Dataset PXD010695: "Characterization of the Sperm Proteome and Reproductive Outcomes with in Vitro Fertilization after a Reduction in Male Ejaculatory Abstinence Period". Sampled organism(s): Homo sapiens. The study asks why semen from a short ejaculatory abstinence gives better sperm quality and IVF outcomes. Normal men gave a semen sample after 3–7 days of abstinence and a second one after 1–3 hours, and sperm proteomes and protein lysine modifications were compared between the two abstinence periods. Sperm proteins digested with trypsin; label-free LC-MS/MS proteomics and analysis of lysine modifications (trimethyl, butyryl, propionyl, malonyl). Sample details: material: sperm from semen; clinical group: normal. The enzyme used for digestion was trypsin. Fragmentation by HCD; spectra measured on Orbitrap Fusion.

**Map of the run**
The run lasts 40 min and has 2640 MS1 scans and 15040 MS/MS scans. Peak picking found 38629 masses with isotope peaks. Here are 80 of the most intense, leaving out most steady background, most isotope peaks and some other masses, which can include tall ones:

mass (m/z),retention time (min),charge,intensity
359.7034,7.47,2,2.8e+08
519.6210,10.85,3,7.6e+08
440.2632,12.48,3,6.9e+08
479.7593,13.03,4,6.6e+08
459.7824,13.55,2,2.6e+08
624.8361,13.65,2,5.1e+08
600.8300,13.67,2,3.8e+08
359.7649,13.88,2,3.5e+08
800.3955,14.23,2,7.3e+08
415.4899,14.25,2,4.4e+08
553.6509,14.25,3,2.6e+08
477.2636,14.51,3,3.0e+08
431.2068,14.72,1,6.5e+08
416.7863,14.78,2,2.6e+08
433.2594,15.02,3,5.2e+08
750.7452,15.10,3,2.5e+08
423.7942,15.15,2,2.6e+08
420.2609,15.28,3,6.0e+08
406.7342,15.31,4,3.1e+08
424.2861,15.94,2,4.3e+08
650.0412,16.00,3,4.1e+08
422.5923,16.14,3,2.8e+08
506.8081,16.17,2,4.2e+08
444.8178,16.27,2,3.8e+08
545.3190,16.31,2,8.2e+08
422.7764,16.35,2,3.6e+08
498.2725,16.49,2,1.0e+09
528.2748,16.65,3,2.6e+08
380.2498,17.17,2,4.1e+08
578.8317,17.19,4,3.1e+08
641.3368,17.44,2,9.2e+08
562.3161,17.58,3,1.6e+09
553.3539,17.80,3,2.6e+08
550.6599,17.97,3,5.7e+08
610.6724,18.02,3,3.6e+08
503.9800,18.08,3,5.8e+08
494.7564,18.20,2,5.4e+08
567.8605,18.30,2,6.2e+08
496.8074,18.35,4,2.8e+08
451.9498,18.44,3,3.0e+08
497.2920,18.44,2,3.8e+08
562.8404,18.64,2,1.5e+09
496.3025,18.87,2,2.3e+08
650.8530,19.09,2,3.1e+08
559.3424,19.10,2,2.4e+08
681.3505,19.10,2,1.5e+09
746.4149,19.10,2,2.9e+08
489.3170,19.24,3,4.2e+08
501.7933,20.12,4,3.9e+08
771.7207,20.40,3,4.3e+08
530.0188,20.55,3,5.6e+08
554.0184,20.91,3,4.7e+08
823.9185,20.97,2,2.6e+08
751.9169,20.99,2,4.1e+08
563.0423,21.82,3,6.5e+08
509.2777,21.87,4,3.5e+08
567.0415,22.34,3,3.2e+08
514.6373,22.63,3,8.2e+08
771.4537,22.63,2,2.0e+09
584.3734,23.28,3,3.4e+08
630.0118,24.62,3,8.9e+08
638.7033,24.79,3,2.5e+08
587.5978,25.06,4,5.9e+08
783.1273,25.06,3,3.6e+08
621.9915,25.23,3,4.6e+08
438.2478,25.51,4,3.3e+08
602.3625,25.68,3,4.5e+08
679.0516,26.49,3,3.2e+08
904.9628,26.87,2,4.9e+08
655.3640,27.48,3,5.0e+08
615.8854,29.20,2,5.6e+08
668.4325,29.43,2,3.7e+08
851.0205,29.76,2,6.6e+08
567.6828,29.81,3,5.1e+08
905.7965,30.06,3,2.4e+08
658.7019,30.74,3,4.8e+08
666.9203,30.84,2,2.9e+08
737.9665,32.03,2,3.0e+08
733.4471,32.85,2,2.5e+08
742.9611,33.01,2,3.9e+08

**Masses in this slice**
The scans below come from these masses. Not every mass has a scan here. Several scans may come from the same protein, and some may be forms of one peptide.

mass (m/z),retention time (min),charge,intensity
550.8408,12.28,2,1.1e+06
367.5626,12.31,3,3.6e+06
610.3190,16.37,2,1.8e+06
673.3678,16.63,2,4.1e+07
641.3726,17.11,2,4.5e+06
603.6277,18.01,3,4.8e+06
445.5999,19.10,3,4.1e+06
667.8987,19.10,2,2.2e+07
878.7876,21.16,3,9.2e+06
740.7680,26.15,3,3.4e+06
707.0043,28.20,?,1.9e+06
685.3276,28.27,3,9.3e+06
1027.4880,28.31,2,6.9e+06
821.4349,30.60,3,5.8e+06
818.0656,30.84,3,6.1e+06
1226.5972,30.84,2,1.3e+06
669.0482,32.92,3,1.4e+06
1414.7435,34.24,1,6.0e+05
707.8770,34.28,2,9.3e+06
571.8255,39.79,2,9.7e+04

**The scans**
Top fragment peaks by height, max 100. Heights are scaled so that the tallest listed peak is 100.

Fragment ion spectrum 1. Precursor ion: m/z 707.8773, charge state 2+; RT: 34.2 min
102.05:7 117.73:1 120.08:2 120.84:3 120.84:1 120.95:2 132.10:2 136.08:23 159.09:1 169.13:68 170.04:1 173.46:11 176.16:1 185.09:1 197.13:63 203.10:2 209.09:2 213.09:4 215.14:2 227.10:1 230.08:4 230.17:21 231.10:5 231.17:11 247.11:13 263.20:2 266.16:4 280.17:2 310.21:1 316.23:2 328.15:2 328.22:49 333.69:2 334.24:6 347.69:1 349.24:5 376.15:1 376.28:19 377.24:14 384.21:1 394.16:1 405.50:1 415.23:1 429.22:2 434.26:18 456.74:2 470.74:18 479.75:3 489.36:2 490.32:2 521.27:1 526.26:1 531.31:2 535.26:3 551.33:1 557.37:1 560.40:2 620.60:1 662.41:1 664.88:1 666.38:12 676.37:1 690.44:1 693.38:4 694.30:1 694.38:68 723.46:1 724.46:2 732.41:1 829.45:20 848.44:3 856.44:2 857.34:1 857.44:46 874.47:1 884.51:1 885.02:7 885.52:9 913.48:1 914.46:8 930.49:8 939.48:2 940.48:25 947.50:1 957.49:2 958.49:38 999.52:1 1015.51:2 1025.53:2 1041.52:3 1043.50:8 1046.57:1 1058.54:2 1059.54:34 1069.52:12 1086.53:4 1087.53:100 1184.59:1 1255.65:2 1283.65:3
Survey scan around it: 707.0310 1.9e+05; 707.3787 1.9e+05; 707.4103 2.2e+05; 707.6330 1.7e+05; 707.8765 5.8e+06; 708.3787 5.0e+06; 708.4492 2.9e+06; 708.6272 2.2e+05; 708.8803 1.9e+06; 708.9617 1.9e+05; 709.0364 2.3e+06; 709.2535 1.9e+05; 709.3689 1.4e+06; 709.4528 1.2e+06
Putative IDs:
1. (tmt)-FGPYYTEPVI [confident, 99%]
Interpreted peaks: {"imm(E)": 102.05, "imm(F)": 120.08, "y(1)": 132.10, "imm(Y)": 136.08, "internal PV-CO": 169.13, "internal PV": 197.13, "internal TE-CO": 203.10, "internal EP-H2O": 209.09, "internal TE-H2O": 213.09, "internal EP": 227.10, "cleaved tag": 230.17, "internal TE": 231.10, "y(2)": 231.17, "y(3)-H2O": 310.21, "internal TEP": 328.15, "y(3)": 328.22, "a(1)": 349.24, "internal YTE-H2O": 376.15, "b(1)": 377.24, "internal YTE": 394.16, "b(2)": 434.26, "b(3)": 531.31, "a(4)": 666.38, "b(4)-H2O": 676.37, "b(4)": 694.38, "a(5)": 829.45, "b(5)": 857.44, "a(6)": 930.49, "b(6)-H2O": 940.48, "b(6)": 958.49, "a(7)": 1059.54, "b(7)-H2O": 1069.52, "b(7)": 1087.53, "b(8)": 1184.59, "a(9)": 1255.65, "b(9)": 1283.65}

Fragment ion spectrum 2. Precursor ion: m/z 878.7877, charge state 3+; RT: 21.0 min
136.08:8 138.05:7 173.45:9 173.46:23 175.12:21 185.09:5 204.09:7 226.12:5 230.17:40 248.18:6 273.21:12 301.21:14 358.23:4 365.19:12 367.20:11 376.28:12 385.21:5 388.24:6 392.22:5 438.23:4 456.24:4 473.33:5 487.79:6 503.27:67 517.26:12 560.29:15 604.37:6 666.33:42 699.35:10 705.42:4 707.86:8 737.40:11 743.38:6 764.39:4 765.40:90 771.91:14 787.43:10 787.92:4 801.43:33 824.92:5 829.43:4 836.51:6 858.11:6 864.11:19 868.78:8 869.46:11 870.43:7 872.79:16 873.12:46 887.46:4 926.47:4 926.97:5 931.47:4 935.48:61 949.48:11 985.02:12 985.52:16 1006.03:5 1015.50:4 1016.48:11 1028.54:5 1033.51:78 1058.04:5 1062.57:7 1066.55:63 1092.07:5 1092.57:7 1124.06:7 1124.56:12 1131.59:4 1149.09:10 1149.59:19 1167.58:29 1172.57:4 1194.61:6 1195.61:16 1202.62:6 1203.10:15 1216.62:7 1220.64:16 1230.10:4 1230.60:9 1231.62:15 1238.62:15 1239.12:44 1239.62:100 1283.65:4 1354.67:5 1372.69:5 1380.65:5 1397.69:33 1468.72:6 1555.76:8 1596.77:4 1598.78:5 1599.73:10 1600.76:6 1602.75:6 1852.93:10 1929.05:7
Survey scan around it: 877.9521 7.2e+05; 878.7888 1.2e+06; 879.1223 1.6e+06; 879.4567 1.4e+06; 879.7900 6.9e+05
Putative IDs:
1. (tmt)-ASDYVPSLSAPQRPPGTTQNYR [confident, 99%]
Interpreted peaks: {"imm(Y)": 136.08, "y(1)": 175.12, "internal PS": 185.09, "internal PQ": 226.12, "cleaved tag": 230.17, "a(1)": 273.21, "b(1)": 301.21, "internal PSLS": 385.21, "b(2)": 388.24, "internal PSLSA": 456.24, "b(3)": 503.27, "y(9)^2+": 517.26, "b(4)": 666.33, "y(12)-NH3^2+": 699.35, "y(12)^2+": 707.86, "a(5)": 737.40, "y(13)^2+": 743.38, "b(5)": 765.40, "b(13)^2+": 801.43, "precursor-H2O^3+": 872.79, "precursor-NH3^3+": 873.12, "y(17)-H2O^2+": 926.47, "y(17)-H2O^2+ iso1": 926.97, "b(7)-H2O": 931.47, "y(17)^2+": 935.48, "b(7)": 949.48, "y(18)^2+": 985.02, "y(18)^2+ iso1": 985.52, "y(9)-H2O": 1015.50, "y(9)-NH3": 1016.48, "y(9)": 1033.51, "y(19)-NH3^2+": 1058.04, "b(8)": 1062.57, "y(19)^2+": 1066.55, "b(19)^2+": 1092.07, "b(19)^2+ iso1": 1092.57, "y(20)^2+": 1124.06, "y(20)^2+ iso1": 1124.56, "b(9)-H2O": 1131.59, "b(20)^2+": 1149.09, "b(9)": 1149.59, "y(21)^2+": 1167.58, "y(10)-NH3": 1172.57, "b(10)-H2O": 1202.62, "b(10)": 1220.64, "y(12)-NH3": 1397.69, "y(13)-NH3": 1468.72, "y(14)-NH3": 1555.76, "y(17)-NH3": 1852.93}

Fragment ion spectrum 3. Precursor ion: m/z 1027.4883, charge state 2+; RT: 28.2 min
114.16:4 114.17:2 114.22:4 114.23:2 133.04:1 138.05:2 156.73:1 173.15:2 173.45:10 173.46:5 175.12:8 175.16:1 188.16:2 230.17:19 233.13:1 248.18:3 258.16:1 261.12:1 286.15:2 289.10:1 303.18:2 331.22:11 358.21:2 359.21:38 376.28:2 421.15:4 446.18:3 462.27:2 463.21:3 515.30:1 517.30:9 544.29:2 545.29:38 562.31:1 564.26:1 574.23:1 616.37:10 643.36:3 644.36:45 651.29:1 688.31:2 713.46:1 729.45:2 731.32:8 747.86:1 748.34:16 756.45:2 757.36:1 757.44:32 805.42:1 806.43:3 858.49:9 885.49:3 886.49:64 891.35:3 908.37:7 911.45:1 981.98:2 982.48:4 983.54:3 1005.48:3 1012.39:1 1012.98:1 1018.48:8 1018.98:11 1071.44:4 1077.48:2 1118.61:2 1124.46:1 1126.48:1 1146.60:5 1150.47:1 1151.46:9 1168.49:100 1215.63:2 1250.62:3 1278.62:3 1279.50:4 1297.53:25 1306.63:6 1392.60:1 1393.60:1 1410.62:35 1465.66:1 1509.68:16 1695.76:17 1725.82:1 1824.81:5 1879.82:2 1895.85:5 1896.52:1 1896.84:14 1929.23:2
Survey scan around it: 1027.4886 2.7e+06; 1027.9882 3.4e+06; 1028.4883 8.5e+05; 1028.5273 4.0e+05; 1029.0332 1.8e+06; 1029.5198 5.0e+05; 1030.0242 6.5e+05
Putative IDs:
1. (tmt)-EWVLEPYC(cam)PSTC(cam)QR [confident, 99%]
Interpreted peaks: {"imm(C(cam))": 133.04, "y(1)": 175.12, "cleaved tag": 230.17, "internal PY-CO": 233.13, "internal PY": 261.12, "y(2)-NH3": 286.15, "internal C(cam)Q": 289.10, "y(2)": 303.18, "a(1)": 331.22, "b(1)": 359.21, "internal PYC(cam)": 421.15, "y(3)-NH3": 446.18, "y(3)": 463.21, "a(2)": 517.30, "b(2)": 545.29, "y(4)": 564.26, "internal PSTC(cam)Q": 574.23, "a(3)": 616.37, "b(3)": 644.36, "y(5)": 651.29, "a(4)": 729.45, "y(6)-NH3": 731.32, "y(6)": 748.34, "b(4)": 757.44, "a(5)": 858.49, "b(5)": 886.49, "y(7)-NH3": 891.35, "y(7)": 908.37, "b(6)": 983.54, "precursor-H2O^2+": 1018.48, "precursor-NH3^2+": 1018.98, "y(8)": 1071.44, "a(7)": 1118.61, "b(7)": 1146.60, "y(9)-H2O": 1150.47, "y(9)-NH3": 1151.46, "y(9)": 1168.49, "y(10)": 1297.53, "b(8)": 1306.63, "y(11)-H2O": 1392.60, "y(11)-H2O iso1": 1393.60, "y(11)": 1410.62, "y(12)": 1509.68, "y(13)": 1695.76}

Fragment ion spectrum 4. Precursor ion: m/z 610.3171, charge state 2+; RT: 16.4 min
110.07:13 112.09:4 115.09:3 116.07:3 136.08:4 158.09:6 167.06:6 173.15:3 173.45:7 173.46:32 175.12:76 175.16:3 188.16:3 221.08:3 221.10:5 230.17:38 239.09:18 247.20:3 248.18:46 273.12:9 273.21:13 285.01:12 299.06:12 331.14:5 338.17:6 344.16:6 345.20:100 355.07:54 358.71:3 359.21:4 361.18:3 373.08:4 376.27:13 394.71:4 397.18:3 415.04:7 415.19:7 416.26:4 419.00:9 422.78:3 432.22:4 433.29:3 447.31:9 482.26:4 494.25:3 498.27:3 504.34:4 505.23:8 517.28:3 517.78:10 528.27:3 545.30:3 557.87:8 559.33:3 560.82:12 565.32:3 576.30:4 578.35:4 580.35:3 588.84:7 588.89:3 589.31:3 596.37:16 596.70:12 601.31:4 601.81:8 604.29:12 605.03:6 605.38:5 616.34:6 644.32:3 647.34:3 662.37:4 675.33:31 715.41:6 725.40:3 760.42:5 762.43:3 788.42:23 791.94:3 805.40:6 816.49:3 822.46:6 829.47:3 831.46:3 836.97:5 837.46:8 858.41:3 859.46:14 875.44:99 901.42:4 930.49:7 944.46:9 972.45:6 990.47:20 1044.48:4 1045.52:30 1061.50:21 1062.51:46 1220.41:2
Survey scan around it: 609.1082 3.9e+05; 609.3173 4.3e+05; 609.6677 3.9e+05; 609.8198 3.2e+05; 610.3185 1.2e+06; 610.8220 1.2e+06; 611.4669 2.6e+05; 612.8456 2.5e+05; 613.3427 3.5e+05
Putative IDs:
1. (tmt)-N(deam)C(cam)VAIAADR [confident, 99%]
Interpreted peaks: {"imm(R-NH3)": 112.09, "y(1)-NH3": 158.09, "y(1)": 175.12, "cleaved tag": 230.17, "y(2)-NH3": 273.12, "internal C(cam)VA": 331.14, "y(3)-NH3": 344.16, "b(1)": 345.20, "y(3)": 361.18, "y(4)-NH3": 415.19, "y(4)": 432.22, "b(2)": 505.23, "y(5)-NH3": 528.27, "y(5)": 545.30, "a(3)": 576.30, "precursor-H2O^2+": 601.31, "b(3)": 604.29, "y(6)": 616.34, "a(4)": 647.34, "b(4)": 675.33, "y(7)": 715.41, "a(5)": 760.42, "b(5)": 788.42, "a(6)": 831.46, "y(8)-NH3": 858.41, "b(6)": 859.46, "y(8)": 875.44, "b(7)": 930.49, "b(8)": 1045.52}

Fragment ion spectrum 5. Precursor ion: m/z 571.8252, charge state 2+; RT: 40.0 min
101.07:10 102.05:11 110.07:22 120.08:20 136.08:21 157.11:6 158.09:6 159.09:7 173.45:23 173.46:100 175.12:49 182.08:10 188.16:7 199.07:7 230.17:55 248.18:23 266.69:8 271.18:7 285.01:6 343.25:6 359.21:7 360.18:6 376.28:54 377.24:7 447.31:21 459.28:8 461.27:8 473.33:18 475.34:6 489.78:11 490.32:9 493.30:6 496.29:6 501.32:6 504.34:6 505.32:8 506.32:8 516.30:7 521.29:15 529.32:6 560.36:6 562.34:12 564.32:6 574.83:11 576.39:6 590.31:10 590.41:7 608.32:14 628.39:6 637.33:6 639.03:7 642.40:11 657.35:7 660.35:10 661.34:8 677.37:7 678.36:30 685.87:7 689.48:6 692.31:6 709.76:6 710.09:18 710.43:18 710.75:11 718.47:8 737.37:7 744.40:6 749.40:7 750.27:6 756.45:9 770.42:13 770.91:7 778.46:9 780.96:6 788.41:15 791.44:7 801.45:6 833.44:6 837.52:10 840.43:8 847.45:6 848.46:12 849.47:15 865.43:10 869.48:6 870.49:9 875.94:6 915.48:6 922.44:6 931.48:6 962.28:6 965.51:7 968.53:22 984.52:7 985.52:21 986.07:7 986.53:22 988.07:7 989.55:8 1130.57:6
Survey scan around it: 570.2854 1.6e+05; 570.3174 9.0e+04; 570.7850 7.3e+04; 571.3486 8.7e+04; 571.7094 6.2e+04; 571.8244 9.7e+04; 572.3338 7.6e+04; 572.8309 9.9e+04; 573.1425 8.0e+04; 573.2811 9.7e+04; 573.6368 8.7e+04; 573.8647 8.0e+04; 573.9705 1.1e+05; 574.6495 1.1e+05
Putative IDs: unidentified

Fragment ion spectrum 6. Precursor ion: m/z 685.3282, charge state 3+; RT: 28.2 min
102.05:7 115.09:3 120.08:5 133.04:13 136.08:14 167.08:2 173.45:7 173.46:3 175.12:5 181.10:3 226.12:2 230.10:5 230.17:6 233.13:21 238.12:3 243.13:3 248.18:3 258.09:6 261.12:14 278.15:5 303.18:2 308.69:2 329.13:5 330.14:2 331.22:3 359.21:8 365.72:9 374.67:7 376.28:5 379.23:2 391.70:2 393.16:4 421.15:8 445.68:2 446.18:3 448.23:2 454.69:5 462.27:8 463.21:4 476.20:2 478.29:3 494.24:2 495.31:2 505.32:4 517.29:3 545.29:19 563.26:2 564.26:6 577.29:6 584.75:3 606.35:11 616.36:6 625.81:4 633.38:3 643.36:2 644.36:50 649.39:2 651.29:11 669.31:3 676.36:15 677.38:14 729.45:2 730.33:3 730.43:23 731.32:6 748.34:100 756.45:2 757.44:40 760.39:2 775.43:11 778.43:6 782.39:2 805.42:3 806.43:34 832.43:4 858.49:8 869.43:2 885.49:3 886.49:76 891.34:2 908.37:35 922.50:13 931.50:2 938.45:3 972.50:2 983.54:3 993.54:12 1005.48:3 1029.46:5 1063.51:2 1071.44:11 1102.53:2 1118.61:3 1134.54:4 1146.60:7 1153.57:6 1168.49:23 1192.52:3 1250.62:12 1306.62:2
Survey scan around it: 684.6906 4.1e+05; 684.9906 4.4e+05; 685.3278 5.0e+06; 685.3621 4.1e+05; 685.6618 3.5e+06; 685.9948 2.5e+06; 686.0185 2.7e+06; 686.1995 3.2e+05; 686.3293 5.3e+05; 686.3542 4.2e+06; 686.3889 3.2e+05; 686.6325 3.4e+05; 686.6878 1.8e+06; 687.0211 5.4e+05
The same neutral mass as scan 3, in a different charge state and at about the same time. The peaks in common include that scan's y(2), y(3), y(4), y(5), y(6), y(7), y(8) and y(9).
Putative IDs:
1. (tmt)-EWVLEPYC(cam)PSTC(cam)QR [confident, 99%]
Interpreted peaks: {"imm(E)": 102.05, "imm(C(cam))": 133.04, "imm(Y)": 136.08, "y(1)": 175.12, "internal C(cam)P-CO": 230.10, "cleaved tag": 230.17, "internal PY-CO": 233.13, "internal LE": 243.13, "internal C(cam)P": 258.09, "internal PY": 261.12, "y(2)": 303.18, "a(1)": 331.22, "b(1)": 359.21, "y(6)^2+": 374.67, "internal PYC(cam)": 421.15, "y(7)-H2O^2+": 445.68, "y(3)-NH3": 446.18, "y(7)^2+": 454.69, "y(3)": 463.21, "a(2)": 517.29, "b(2)": 545.29, "y(4)": 564.26, "y(9)^2+": 584.75, "a(3)": 616.36, "b(3)": 644.36, "y(5)": 651.29, "a(4)": 729.45, "y(6)-H2O": 730.33, "y(6)-NH3": 731.32, "y(6)": 748.34, "b(4)": 757.44, "a(5)": 858.49, "b(5)": 886.49, "y(7)-NH3": 891.34, "y(7)": 908.37, "b(6)": 983.54, "y(8)": 1071.44, "a(7)": 1118.61, "b(7)": 1146.60, "y(9)": 1168.49}

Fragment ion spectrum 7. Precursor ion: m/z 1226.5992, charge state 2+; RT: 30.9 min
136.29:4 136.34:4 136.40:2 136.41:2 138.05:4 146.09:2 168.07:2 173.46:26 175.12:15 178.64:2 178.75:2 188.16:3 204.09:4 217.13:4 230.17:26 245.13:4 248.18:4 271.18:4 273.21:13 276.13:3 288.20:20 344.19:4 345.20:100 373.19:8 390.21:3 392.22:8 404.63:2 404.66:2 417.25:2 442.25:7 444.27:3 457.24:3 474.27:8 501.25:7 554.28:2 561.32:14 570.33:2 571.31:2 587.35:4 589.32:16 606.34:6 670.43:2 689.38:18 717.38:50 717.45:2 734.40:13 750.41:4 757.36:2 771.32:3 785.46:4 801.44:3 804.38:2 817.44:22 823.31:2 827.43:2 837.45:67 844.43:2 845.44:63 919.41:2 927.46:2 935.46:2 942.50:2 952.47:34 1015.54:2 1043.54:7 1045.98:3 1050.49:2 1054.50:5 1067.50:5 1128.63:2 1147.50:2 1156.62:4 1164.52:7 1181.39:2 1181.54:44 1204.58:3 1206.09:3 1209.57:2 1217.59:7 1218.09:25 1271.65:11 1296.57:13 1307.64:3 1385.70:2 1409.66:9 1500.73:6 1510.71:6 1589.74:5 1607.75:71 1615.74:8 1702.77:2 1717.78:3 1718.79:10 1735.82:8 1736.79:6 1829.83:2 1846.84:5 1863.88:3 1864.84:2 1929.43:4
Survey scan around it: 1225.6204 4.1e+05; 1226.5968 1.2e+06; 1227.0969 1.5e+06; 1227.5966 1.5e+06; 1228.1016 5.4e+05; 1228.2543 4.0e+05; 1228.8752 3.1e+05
Putative IDs:
1. (tmt)-DPFQQPTLDNDDSYLGELR [confident, 99%]
Interpreted peaks: {"y(1)": 175.12, "internal PF-CO": 217.13, "cleaved tag": 230.17, "internal PF": 245.13, "y(2)-NH3": 271.18, "internal FQ": 276.13, "y(2)": 288.20, "b(1)": 345.20, "internal PFQ": 373.19, "y(3)": 417.25, "b(2)": 442.25, "y(4)-NH3": 457.24, "y(4)": 474.27, "internal PFQQ": 501.25, "a(3)": 561.32, "y(5)-NH3": 570.33, "b(3)-H2O": 571.31, "y(5)": 587.35, "b(3)": 589.32, "a(4)": 689.38, "b(4)": 717.38, "y(6)": 750.41, "y(14)^2+": 804.38, "a(5)": 817.44, "b(5)-H2O": 827.43, "y(7)": 837.45, "b(5)": 845.44, "y(8)-NH3": 935.46, "b(6)": 942.50, "y(8)": 952.47, "a(7)": 1015.54, "b(7)": 1043.54, "y(18)-NH3^2+": 1045.98, "y(9)-NH3": 1050.49, "y(18)^2+": 1054.50, "y(9)": 1067.50, "a(8)": 1128.63, "b(8)": 1156.62, "y(10)-NH3": 1164.52, "y(10)": 1181.54, "precursor-H2O^2+": 1217.59, "precursor-NH3^2+": 1218.09, "b(9)": 1271.65, "y(11)": 1296.57, "b(10)": 1385.70, "y(12)": 1409.66, "b(11)": 1500.73, "y(13)": 1510.71, "y(14)-H2O": 1589.74, "y(14)": 1607.75, "b(12)": 1615.74, "b(13)": 1702.77, "y(15)-H2O": 1717.78, "y(15)-NH3": 1718.79, "y(15)": 1735.82, "y(16)-NH3": 1846.84, "y(16)": 1863.88}

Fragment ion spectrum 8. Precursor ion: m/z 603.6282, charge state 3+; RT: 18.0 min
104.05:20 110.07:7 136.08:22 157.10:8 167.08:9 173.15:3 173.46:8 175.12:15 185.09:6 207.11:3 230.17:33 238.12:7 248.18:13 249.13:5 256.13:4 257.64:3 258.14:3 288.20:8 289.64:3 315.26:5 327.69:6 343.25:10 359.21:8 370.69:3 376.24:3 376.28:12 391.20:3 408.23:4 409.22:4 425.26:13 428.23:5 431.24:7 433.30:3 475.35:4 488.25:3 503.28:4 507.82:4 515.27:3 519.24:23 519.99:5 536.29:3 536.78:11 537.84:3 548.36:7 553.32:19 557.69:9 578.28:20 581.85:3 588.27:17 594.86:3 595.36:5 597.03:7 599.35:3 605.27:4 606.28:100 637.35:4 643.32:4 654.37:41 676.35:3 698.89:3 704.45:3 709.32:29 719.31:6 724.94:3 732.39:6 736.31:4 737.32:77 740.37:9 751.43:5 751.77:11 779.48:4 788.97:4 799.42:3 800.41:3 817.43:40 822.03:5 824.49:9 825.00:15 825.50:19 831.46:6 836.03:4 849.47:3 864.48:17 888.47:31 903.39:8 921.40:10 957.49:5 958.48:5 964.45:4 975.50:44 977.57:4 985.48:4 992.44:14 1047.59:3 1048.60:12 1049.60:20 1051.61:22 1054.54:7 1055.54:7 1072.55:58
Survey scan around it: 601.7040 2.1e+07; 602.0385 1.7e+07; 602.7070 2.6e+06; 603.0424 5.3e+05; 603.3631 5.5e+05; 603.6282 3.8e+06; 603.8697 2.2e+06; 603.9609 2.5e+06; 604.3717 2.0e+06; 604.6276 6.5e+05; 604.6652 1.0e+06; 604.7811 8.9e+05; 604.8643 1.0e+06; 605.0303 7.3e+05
Putative IDs:
1. (tmt)-EC(cam)SMPSAYTQHLR [confident, 99%]
Interpreted peaks: {"imm(M)": 104.05, "imm(H)": 110.07, "imm(Y)": 136.08, "internal PS-CO": 157.10, "internal PS-H2O": 167.08, "y(1)": 175.12, "internal PS": 185.09, "cleaved tag": 230.17, "internal PSA-H2O": 238.12, "internal PSA": 256.13, "y(2)": 288.20, "y(5)^2+": 327.69, "b(1)": 359.21, "y(3)-NH3": 408.23, "y(6)^2+": 409.22, "y(3)": 425.26, "y(8)^2+": 488.25, "b(2)": 519.24, "y(4)-NH3": 536.29, "y(9)^2+": 536.78, "y(4)": 553.32, "a(3)": 578.28, "b(3)-H2O": 588.27, "b(3)": 606.28, "y(5)-NH3": 637.35, "y(5)": 654.37, "a(4)": 709.32, "b(4)-H2O": 719.31, "b(4)": 737.32, "y(6)-H2O": 799.42, "y(6)-NH3": 800.41, "y(6)": 817.43, "y(7)": 888.47, "b(6)-H2O": 903.39, "b(6)": 921.40, "y(8)-H2O": 957.49, "y(8)-NH3": 958.48, "a(7)": 964.45, "y(8)": 975.50, "b(7)": 992.44, "y(9)-H2O": 1054.54, "y(9)-H2O iso1": 1055.54, "y(9)": 1072.55}

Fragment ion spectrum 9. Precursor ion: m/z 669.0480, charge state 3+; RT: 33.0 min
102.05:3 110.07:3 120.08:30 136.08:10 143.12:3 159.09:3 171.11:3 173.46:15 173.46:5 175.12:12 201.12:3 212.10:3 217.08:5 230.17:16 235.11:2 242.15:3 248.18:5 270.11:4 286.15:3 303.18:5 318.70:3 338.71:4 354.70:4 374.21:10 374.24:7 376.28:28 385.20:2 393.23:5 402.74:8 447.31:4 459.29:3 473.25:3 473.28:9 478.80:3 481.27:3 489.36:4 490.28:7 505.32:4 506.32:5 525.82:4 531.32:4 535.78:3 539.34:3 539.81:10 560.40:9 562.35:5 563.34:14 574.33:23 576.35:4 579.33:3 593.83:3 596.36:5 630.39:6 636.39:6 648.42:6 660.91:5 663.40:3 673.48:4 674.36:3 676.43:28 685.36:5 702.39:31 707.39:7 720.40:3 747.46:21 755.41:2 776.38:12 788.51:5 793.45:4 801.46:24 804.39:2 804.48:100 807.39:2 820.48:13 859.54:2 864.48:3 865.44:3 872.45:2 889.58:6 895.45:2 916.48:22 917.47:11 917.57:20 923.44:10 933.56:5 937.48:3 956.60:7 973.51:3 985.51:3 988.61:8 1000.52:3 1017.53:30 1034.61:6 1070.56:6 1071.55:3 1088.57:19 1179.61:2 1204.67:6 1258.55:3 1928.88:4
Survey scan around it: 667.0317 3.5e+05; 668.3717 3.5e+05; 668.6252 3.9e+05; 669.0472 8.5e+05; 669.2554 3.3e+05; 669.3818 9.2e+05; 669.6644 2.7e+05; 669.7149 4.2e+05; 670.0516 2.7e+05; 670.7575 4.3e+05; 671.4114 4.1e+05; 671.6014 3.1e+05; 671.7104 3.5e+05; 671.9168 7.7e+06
Putative IDs:
1. (tmt)-YIGLAGLATDVQTVAQR [confident, 99%]
Interpreted peaks: {"imm(Y)": 136.08, "internal IG-CO": 143.12, "internal IG": 171.11, "y(1)": 175.12, "internal TV": 201.12, "internal TD": 217.08, "cleaved tag": 230.17, "internal GLA": 242.15, "y(2)-NH3": 286.15, "y(2)": 303.18, "y(3)": 374.21, "b(1)": 393.23, "y(4)": 473.28, "b(2)": 506.32, "y(10)-H2O^2+": 535.78, "b(3)": 563.34, "y(5)": 574.33, "b(4)": 676.43, "y(6)-NH3": 685.36, "y(6)": 702.39, "b(5)": 747.46, "y(7)": 801.46, "b(6)": 804.48, "y(8)": 916.48, "b(7)": 917.57, "b(8)": 988.61, "y(9)": 1017.53, "y(10)-H2O": 1070.56, "y(10)-NH3": 1071.55, "y(10)": 1088.57, "b(10)": 1204.67}

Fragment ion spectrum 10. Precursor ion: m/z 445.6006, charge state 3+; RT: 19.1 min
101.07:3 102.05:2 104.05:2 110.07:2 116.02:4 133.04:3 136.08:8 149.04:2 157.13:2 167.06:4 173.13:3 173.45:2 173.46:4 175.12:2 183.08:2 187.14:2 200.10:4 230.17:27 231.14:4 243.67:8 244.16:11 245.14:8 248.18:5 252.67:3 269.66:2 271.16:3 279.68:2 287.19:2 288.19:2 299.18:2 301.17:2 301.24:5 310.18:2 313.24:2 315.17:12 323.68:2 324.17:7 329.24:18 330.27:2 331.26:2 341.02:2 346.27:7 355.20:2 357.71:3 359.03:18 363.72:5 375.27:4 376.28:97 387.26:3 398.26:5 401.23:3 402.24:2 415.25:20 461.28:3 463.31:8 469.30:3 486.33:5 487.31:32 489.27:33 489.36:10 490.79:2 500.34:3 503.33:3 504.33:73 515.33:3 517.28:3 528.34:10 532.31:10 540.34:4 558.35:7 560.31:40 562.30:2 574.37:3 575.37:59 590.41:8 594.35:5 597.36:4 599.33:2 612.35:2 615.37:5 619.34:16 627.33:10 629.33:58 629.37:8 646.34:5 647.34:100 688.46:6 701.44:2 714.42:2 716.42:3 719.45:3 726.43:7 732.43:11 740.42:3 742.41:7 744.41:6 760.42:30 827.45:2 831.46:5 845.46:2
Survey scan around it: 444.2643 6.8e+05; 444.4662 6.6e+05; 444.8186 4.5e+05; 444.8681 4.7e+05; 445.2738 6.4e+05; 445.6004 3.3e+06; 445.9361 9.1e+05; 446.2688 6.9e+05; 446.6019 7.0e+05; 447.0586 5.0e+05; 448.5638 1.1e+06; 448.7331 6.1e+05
Putative IDs:
1. (tmt)-VC(cam)ASLAQK(tmt) [confident, 99%]
Interpreted peaks: {"imm(Q)": 101.07, "imm(C(cam))": 133.04, "internal AQ": 200.10, "cleaved tag": 230.17, "y(2)-NH3^2+": 244.16, "y(2)^2+": 252.67, "y(3)-NH3^2+": 279.68, "y(3)^2+": 288.19, "a(1)": 301.24, "b(1)": 329.24, "y(1)": 376.28, "y(6)-NH3^2+": 415.25, "a(2)": 461.28, "y(2)-H2O": 486.33, "y(2)-NH3": 487.31, "b(2)": 489.27, "y(2)": 504.33, "a(3)": 532.31, "y(3)-NH3": 558.35, "b(3)": 560.31, "y(3)": 575.37, "a(4)": 619.34, "b(4)-H2O": 629.33, "b(4)": 647.34, "y(4)": 688.46, "a(5)": 732.43, "b(5)-H2O": 742.41, "b(5)": 760.42, "b(6)": 831.46}
Likely co-fragmented peptide: (tmt)-GQISETLK(tmt) [z=3] - y(2) 489.36, b(3) 528.34, y(3) 590.41, b(4) 615.37, y(4) 719.45, b(5) 744.41, b(6) 845.46

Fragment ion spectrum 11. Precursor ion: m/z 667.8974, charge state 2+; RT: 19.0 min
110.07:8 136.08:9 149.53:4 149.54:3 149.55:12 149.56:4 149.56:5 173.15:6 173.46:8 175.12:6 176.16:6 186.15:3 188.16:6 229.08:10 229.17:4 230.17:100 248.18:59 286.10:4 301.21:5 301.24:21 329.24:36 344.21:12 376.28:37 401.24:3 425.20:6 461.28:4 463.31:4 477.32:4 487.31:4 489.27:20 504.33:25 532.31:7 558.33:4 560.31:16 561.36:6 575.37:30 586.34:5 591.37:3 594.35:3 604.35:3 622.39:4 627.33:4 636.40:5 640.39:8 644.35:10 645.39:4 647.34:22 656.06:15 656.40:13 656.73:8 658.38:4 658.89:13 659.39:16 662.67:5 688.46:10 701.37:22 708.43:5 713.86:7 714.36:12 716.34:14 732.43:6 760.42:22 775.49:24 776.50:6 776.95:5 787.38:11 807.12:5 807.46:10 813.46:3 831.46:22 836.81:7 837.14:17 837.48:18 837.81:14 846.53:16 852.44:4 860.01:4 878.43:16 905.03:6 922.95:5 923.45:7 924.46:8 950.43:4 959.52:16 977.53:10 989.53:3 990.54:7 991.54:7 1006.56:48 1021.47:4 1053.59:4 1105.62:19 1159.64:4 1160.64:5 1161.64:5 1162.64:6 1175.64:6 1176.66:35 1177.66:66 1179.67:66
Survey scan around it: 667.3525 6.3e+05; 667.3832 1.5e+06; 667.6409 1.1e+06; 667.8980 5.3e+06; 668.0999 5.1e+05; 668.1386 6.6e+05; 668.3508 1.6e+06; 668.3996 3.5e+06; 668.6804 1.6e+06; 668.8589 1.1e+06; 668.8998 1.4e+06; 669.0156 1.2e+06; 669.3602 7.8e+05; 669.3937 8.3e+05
Same neutral mass as scan 10, at another charge and at about the same time. Shared peaks include that scan's b(3), b(4), b(5), b(6), y(1), y(2), y(3) and y(4).
Putative IDs:
1. (tmt)-VC(cam)ASLAQK(tmt) [confident, 99%]
Interpreted peaks: {"cleaved tag": 230.17, "a(1)": 301.24, "b(1)": 329.24, "y(1)": 376.28, "a(2)": 461.28, "y(2)-NH3": 487.31, "b(2)": 489.27, "y(2)": 504.33, "a(3)": 532.31, "b(3)": 560.31, "y(3)": 575.37, "b(4)": 647.34, "precursor-H2O^2+": 658.89, "precursor-NH3^2+": 659.39, "y(4)": 688.46, "a(5)": 732.43, "b(5)": 760.42, "y(5)": 775.49, "b(6)": 831.46, "y(6)": 846.53, "b(7)": 959.52, "y(7)-NH3": 989.53, "y(7)": 1006.56}

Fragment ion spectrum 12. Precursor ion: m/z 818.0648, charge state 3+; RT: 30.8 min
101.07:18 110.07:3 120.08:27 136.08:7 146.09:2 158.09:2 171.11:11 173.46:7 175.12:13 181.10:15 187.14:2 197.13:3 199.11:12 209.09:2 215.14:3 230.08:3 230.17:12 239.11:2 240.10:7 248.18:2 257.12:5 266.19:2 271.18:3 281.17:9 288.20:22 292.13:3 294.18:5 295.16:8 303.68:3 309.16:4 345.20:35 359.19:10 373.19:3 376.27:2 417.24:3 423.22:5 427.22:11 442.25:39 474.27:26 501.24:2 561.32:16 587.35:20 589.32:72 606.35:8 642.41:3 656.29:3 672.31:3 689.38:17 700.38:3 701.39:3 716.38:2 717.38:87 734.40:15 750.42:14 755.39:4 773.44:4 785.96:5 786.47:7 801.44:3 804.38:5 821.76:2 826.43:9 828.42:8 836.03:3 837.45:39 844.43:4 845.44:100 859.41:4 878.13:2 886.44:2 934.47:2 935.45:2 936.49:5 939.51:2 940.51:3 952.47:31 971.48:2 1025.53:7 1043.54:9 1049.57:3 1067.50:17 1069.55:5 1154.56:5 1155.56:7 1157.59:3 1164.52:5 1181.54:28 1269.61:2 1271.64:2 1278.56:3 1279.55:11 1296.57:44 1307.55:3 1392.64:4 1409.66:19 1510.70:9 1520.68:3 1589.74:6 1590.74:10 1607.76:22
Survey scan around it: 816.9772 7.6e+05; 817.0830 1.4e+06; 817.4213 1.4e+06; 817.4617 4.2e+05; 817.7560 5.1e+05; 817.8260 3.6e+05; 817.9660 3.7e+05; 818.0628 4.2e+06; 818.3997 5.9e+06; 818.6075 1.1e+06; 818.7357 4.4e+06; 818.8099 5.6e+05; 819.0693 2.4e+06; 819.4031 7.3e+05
The same neutral mass as scan 7, in a different charge state and at about the same time. Recurring here: that scan's y(8), y(9), y(10), y(11), y(12), y(13), y(14) and y(14)^2+.
Putative IDs:
1. (tmt)-DPFQQPTLDNDDSYLGELR [confident, 99%]
Interpreted peaks: {"imm(Q)": 101.07, "imm(F)": 120.08, "imm(Y)": 136.08, "y(1)-NH3": 158.09, "internal LG": 171.11, "y(1)": 175.12, "internal PT-H2O": 181.10, "internal TL-CO": 187.14, "internal TL-H2O": 197.13, "internal PT": 199.11, "internal TL": 215.14, "internal DN": 230.08, "cleaved tag": 230.17, "internal QQ": 257.12, "y(2)-NH3": 271.18, "y(2)": 288.20, "y(5)^2+": 294.18, "b(1)": 345.20, "internal PFQ": 373.19, "y(3)": 417.24, "internal PTLD": 427.22, "b(2)": 442.25, "y(4)": 474.27, "internal PFQQ": 501.24, "a(3)": 561.32, "y(5)": 587.35, "b(3)": 589.32, "internal PTLDND": 656.29, "a(4)": 689.38, "b(4)": 717.38, "y(6)": 750.42, "y(14)^2+": 804.38, "y(7)": 837.45, "b(5)": 845.44, "y(15)-H2O^2+": 859.41, "y(8)-H2O": 934.47, "y(8)-NH3": 935.45, "y(8)": 952.47, "b(7)-H2O": 1025.53, "b(7)": 1043.54, "y(9)": 1067.50, "y(10)-NH3": 1164.52, "y(10)": 1181.54, "b(9)": 1271.64, "y(11)-H2O": 1278.56, "y(11)-NH3": 1279.55, "y(11)": 1296.57, "y(12)-NH3": 1392.64, "y(12)": 1409.66, "y(13)": 1510.70, "y(14)-H2O": 1589.74, "y(14)-NH3": 1590.74, "y(14)": 1607.76}

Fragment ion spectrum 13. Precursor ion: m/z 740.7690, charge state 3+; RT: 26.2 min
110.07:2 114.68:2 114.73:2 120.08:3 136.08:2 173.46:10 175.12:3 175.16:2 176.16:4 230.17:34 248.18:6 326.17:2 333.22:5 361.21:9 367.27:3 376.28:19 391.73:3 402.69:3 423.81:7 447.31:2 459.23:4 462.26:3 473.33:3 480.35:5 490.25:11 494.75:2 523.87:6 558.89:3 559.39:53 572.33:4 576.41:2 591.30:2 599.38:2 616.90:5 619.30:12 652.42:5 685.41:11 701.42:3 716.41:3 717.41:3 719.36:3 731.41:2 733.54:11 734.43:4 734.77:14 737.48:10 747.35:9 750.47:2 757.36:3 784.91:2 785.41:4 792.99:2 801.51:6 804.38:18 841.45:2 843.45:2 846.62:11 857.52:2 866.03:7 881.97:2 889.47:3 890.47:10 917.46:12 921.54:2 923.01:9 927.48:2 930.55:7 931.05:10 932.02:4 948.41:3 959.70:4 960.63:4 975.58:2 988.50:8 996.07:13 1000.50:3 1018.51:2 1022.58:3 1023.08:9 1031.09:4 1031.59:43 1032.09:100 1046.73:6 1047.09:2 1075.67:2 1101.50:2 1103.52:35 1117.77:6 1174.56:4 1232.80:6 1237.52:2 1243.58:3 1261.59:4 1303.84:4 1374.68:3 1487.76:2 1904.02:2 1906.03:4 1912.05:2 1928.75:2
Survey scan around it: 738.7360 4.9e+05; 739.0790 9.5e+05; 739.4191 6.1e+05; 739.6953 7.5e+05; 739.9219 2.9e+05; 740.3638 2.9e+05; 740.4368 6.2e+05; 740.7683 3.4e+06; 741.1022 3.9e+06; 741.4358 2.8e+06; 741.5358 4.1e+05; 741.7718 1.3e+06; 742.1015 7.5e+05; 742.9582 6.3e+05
Putative IDs:
1. (tmt)-MEEQGLADASLLK(tmt)K(tmt) [confident, 99%]
Interpreted peaks: {"cleaved tag": 230.17, "a(1)": 333.22, "b(1)": 361.21, "y(2)^2+": 367.27, "y(1)": 376.28, "y(3)^2+": 423.81, "a(2)": 462.26, "y(4)^2+": 480.35, "b(2)": 490.25, "y(5)^2+": 523.87, "y(6)^2+": 559.39, "a(3)": 591.30, "y(7)^2+": 616.90, "b(3)": 619.30, "y(8)^2+": 652.42, "a(4)": 719.36, "y(2)": 733.54, "precursor-H2O^3+": 734.77, "y(10)^2+": 737.48, "b(4)": 747.35, "y(11)-NH3^2+": 792.99, "y(11)^2+": 801.51, "b(5)": 804.38, "y(3)": 846.62, "y(12)^2+": 866.03, "a(6)": 889.47, "b(6)": 917.46, "y(13)-H2O^2+": 921.54, "b(13)^2+": 923.01, "y(13)^2+": 930.55, "y(13)^2+ iso1": 931.05, "y(4)": 959.70, "b(7)": 988.50, "y(5)": 1046.73, "b(8)": 1103.52, "y(6)": 1117.77, "b(9)": 1174.56, "y(7)": 1232.80, "b(10)-H2O": 1243.58, "b(10)": 1261.59, "y(8)": 1303.84, "b(11)": 1374.68, "b(12)": 1487.76}

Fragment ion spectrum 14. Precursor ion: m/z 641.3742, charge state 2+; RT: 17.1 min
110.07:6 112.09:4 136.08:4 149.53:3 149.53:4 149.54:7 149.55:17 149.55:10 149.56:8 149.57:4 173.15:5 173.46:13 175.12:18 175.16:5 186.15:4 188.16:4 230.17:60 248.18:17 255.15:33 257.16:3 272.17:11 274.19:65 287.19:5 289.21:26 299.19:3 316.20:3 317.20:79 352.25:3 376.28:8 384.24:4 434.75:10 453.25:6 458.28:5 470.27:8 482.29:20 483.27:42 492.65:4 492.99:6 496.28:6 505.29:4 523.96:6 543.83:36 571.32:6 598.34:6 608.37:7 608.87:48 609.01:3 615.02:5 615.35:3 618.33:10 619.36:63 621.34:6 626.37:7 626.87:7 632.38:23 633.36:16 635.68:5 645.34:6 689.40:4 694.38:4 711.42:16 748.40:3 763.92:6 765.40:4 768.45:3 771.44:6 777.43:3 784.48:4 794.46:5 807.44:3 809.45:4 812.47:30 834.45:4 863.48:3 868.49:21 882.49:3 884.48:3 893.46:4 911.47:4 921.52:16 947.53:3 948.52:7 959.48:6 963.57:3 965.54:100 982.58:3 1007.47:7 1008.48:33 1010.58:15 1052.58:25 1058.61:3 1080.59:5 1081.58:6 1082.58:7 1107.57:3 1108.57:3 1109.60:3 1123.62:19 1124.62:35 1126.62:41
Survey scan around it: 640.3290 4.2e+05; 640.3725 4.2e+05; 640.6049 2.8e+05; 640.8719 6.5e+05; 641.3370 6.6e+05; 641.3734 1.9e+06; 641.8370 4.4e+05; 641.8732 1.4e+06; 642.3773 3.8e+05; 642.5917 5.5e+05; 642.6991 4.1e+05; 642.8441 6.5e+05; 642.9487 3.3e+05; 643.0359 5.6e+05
Putative IDs:
1. (tmt)-SPPSLTPTPR [confident, 99%]
Interpreted peaks: {"imm(R-NH3)": 112.09, "y(1)": 175.12, "cleaved tag": 230.17, "y(2)-NH3": 255.15, "y(2)": 272.17, "a(1)": 289.21, "b(1)": 317.20, "y(8)^2+": 434.75, "y(4)-NH3": 453.25, "y(4)": 470.27, "y(9)^2+": 483.27, "internal PPSLT": 496.28, "y(5)": 571.32, "b(4)": 598.34, "b(5)": 711.42, "y(7)": 771.44, "a(6)": 784.48, "b(6)-H2O": 794.46, "b(6)": 812.47, "y(8)": 868.49, "y(9)-H2O": 947.53, "y(9)-NH3": 948.52, "y(9)": 965.54, "a(8)": 982.58, "b(8)": 1010.58}
Likely co-fragmented peptide: (tmt)-STAEFQDVR [z=2] - y(2) 274.19, b(4) 618.33, b(5) 765.40, b(6) 893.46, b(7) 1008.48

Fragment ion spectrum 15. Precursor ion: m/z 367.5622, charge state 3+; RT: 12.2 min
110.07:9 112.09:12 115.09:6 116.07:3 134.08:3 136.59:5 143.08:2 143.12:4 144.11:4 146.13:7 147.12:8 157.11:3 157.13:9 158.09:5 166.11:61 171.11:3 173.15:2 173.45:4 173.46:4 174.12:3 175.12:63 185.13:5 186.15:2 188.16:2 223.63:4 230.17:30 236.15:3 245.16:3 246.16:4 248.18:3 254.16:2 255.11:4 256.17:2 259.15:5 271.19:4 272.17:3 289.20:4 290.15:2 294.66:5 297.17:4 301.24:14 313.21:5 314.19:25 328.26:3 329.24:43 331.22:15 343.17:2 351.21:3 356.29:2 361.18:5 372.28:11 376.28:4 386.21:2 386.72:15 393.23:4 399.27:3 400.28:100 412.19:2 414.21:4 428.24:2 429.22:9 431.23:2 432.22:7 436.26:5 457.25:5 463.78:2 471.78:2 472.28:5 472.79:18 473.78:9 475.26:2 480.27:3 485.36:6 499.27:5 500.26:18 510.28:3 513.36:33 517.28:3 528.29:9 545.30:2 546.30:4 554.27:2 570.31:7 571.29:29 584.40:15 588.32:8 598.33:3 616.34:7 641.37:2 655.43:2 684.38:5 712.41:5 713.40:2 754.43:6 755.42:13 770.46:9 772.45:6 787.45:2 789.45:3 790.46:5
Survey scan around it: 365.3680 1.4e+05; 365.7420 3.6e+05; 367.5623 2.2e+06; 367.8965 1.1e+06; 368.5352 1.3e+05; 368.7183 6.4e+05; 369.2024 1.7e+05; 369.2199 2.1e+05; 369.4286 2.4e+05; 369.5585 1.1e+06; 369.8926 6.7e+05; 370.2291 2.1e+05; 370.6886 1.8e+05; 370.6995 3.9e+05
Putative IDs:
1. (tmt)-VAIAADRR [confident, 99%]
Interpreted peaks: {"imm(R-NH3)": 112.09, "internal AA-CO": 115.09, "internal AA": 143.08, "y(1)-H2O": 157.11, "internal AI-CO": 157.13, "y(1)-NH3": 158.09, "y(2)^2+": 166.11, "y(1)": 175.12, "internal AI": 185.13, "y(3)^2+": 223.63, "cleaved tag": 230.17, "internal AIA": 256.17, "y(4)^2+": 259.15, "y(5)^2+": 294.66, "a(1)": 301.24, "y(2)-H2O": 313.21, "y(2)-NH3": 314.19, "b(1)": 329.24, "y(2)": 331.22, "internal ADR": 343.17, "y(6)^2+": 351.21, "a(2)": 372.28, "y(7)^2+": 386.72, "b(2)": 400.28, "internal AADR": 414.21, "y(3)-H2O": 428.24, "y(3)-NH3": 429.22, "b(7)^2+": 463.78, "a(3)": 485.36, "y(4)-H2O": 499.27, "y(4)-NH3": 500.26, "b(3)": 513.36, "y(4)": 517.28, "y(5)-H2O": 570.31, "y(5)-NH3": 571.29, "b(4)": 584.40, "y(5)": 588.32, "b(5)": 655.43, "y(6)-NH3": 684.38, "y(7)-H2O": 754.43, "y(7)-NH3": 755.42, "b(6)": 770.46, "y(7)": 772.45}

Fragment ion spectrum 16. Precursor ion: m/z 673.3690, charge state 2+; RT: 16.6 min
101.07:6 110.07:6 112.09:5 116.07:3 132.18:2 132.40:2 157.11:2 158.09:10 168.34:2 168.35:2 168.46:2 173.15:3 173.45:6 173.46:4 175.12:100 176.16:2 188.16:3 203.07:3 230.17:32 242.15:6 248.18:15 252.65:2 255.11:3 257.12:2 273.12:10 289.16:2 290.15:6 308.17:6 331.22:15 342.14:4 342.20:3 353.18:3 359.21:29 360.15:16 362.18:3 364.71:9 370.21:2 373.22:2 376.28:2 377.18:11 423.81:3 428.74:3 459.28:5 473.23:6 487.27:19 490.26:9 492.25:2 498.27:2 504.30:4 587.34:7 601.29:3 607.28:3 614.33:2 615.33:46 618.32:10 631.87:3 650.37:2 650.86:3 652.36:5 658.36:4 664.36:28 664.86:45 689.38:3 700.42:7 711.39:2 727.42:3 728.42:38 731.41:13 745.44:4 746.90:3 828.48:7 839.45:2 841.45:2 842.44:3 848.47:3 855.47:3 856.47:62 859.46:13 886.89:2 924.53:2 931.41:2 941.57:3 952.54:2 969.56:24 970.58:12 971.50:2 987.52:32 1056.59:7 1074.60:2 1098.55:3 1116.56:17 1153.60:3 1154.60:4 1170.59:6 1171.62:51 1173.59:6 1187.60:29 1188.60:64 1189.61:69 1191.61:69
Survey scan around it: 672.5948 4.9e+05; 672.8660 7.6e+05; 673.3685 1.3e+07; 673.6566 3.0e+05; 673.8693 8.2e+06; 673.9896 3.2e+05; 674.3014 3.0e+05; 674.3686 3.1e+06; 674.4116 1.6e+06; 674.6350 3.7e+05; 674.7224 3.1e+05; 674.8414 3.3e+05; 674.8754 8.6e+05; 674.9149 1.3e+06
Putative IDs:
1. (tmt)-EQQLQISDR [confident, 99%]
Interpreted peaks: {"imm(Q)": 101.07, "imm(R-NH3)": 112.09, "y(1)-H2O": 157.11, "y(1)-NH3": 158.09, "y(1)": 175.12, "internal SD": 203.07, "cleaved tag": 230.17, "internal QL": 242.15, "internal QQ": 257.12, "y(2)-NH3": 273.12, "y(2)": 290.15, "a(1)": 331.22, "b(1)": 359.21, "y(3)-NH3": 360.15, "internal QQL": 370.21, "y(3)": 377.18, "a(2)": 459.28, "y(4)-NH3": 473.23, "b(2)": 487.27, "y(4)": 490.26, "a(3)": 587.34, "y(5)-NH3": 601.29, "b(3)": 615.33, "y(5)": 618.32, "precursor-H2O^2+": 664.36, "precursor-NH3^2+": 664.86, "a(4)": 700.42, "b(4)-NH3": 711.39, "b(4)": 728.42, "y(6)": 731.41, "a(5)": 828.48, "b(5)-NH3": 839.45, "y(7)-H2O": 841.45, "y(7)-NH3": 842.44, "b(5)": 856.47, "y(7)": 859.46, "a(6)": 941.57, "b(6)-NH3": 952.54, "b(6)": 969.56, "y(8)": 987.52, "b(7)": 1056.59, "b(8)-H2O": 1153.60, "b(8)-NH3": 1154.60, "b(8)": 1171.62}

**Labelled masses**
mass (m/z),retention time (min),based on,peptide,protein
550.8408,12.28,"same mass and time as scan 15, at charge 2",(tmt)-VAIAADRR,PSMB3
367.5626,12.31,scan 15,(tmt)-VAIAADRR,PSMB3
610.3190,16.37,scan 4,(tmt)-N(deam)C(cam)VAIAADR,PSMB3
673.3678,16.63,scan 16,(tmt)-EQQLQISDR,TEKTL1
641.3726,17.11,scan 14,(tmt)-SPPSLTPTPR,TEKTIP1
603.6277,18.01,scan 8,(tmt)-EC(cam)SMPSAYTQHLR,TEKTIP1
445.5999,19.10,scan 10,(tmt)-VC(cam)ASLAQK(tmt),TEKTL1
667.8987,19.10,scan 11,(tmt)-VC(cam)ASLAQK(tmt),TEKTL1
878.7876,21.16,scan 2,(tmt)-ASDYVPSLSAPQRPPGTTQNYR,TEKTIP1
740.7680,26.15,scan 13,(tmt)-MEEQGLADASLLK(tmt)K(tmt),ATXN10
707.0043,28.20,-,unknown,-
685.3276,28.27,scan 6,(tmt)-EWVLEPYC(cam)PSTC(cam)QR,TEKTIP1
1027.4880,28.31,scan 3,(tmt)-EWVLEPYC(cam)PSTC(cam)QR,TEKTIP1
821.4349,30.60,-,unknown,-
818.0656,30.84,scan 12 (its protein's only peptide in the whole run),(tmt)-DPFQQPTLDNDDSYLGELR,CFAP276 (rests on one peptide)
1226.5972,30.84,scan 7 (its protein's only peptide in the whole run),(tmt)-DPFQQPTLDNDDSYLGELR,CFAP276 (rests on one peptide)
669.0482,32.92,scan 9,(tmt)-YIGLAGLATDVQTVAQR,PSMB3
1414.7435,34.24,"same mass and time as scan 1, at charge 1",(tmt)-FGPYYTEPVI,PSMB3
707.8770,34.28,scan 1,(tmt)-FGPYYTEPVI,PSMB3
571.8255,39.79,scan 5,unknown,-

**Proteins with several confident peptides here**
- Scans 1, 4, 9 and 15: 4 peptides of Proteasome subunit beta type-3 (PSMB3, P49720). These scans cover residues 18-27, 50-66 and 100-109 of its 205 residues.
- Scans 2, 3, 6, 8 and 14: 4 peptides of Tektin bundle-interacting protein 1 (TEKTIP1, A6NCJ1). These scans cover residues 102-114 and 164-209 of its 209 residues.
- Scans 10, 11 and 16: 2 peptides of Tektin-like protein 1 (TEKTL1, Q8IYK2). These scans cover residues 323-339 of its 499 residues.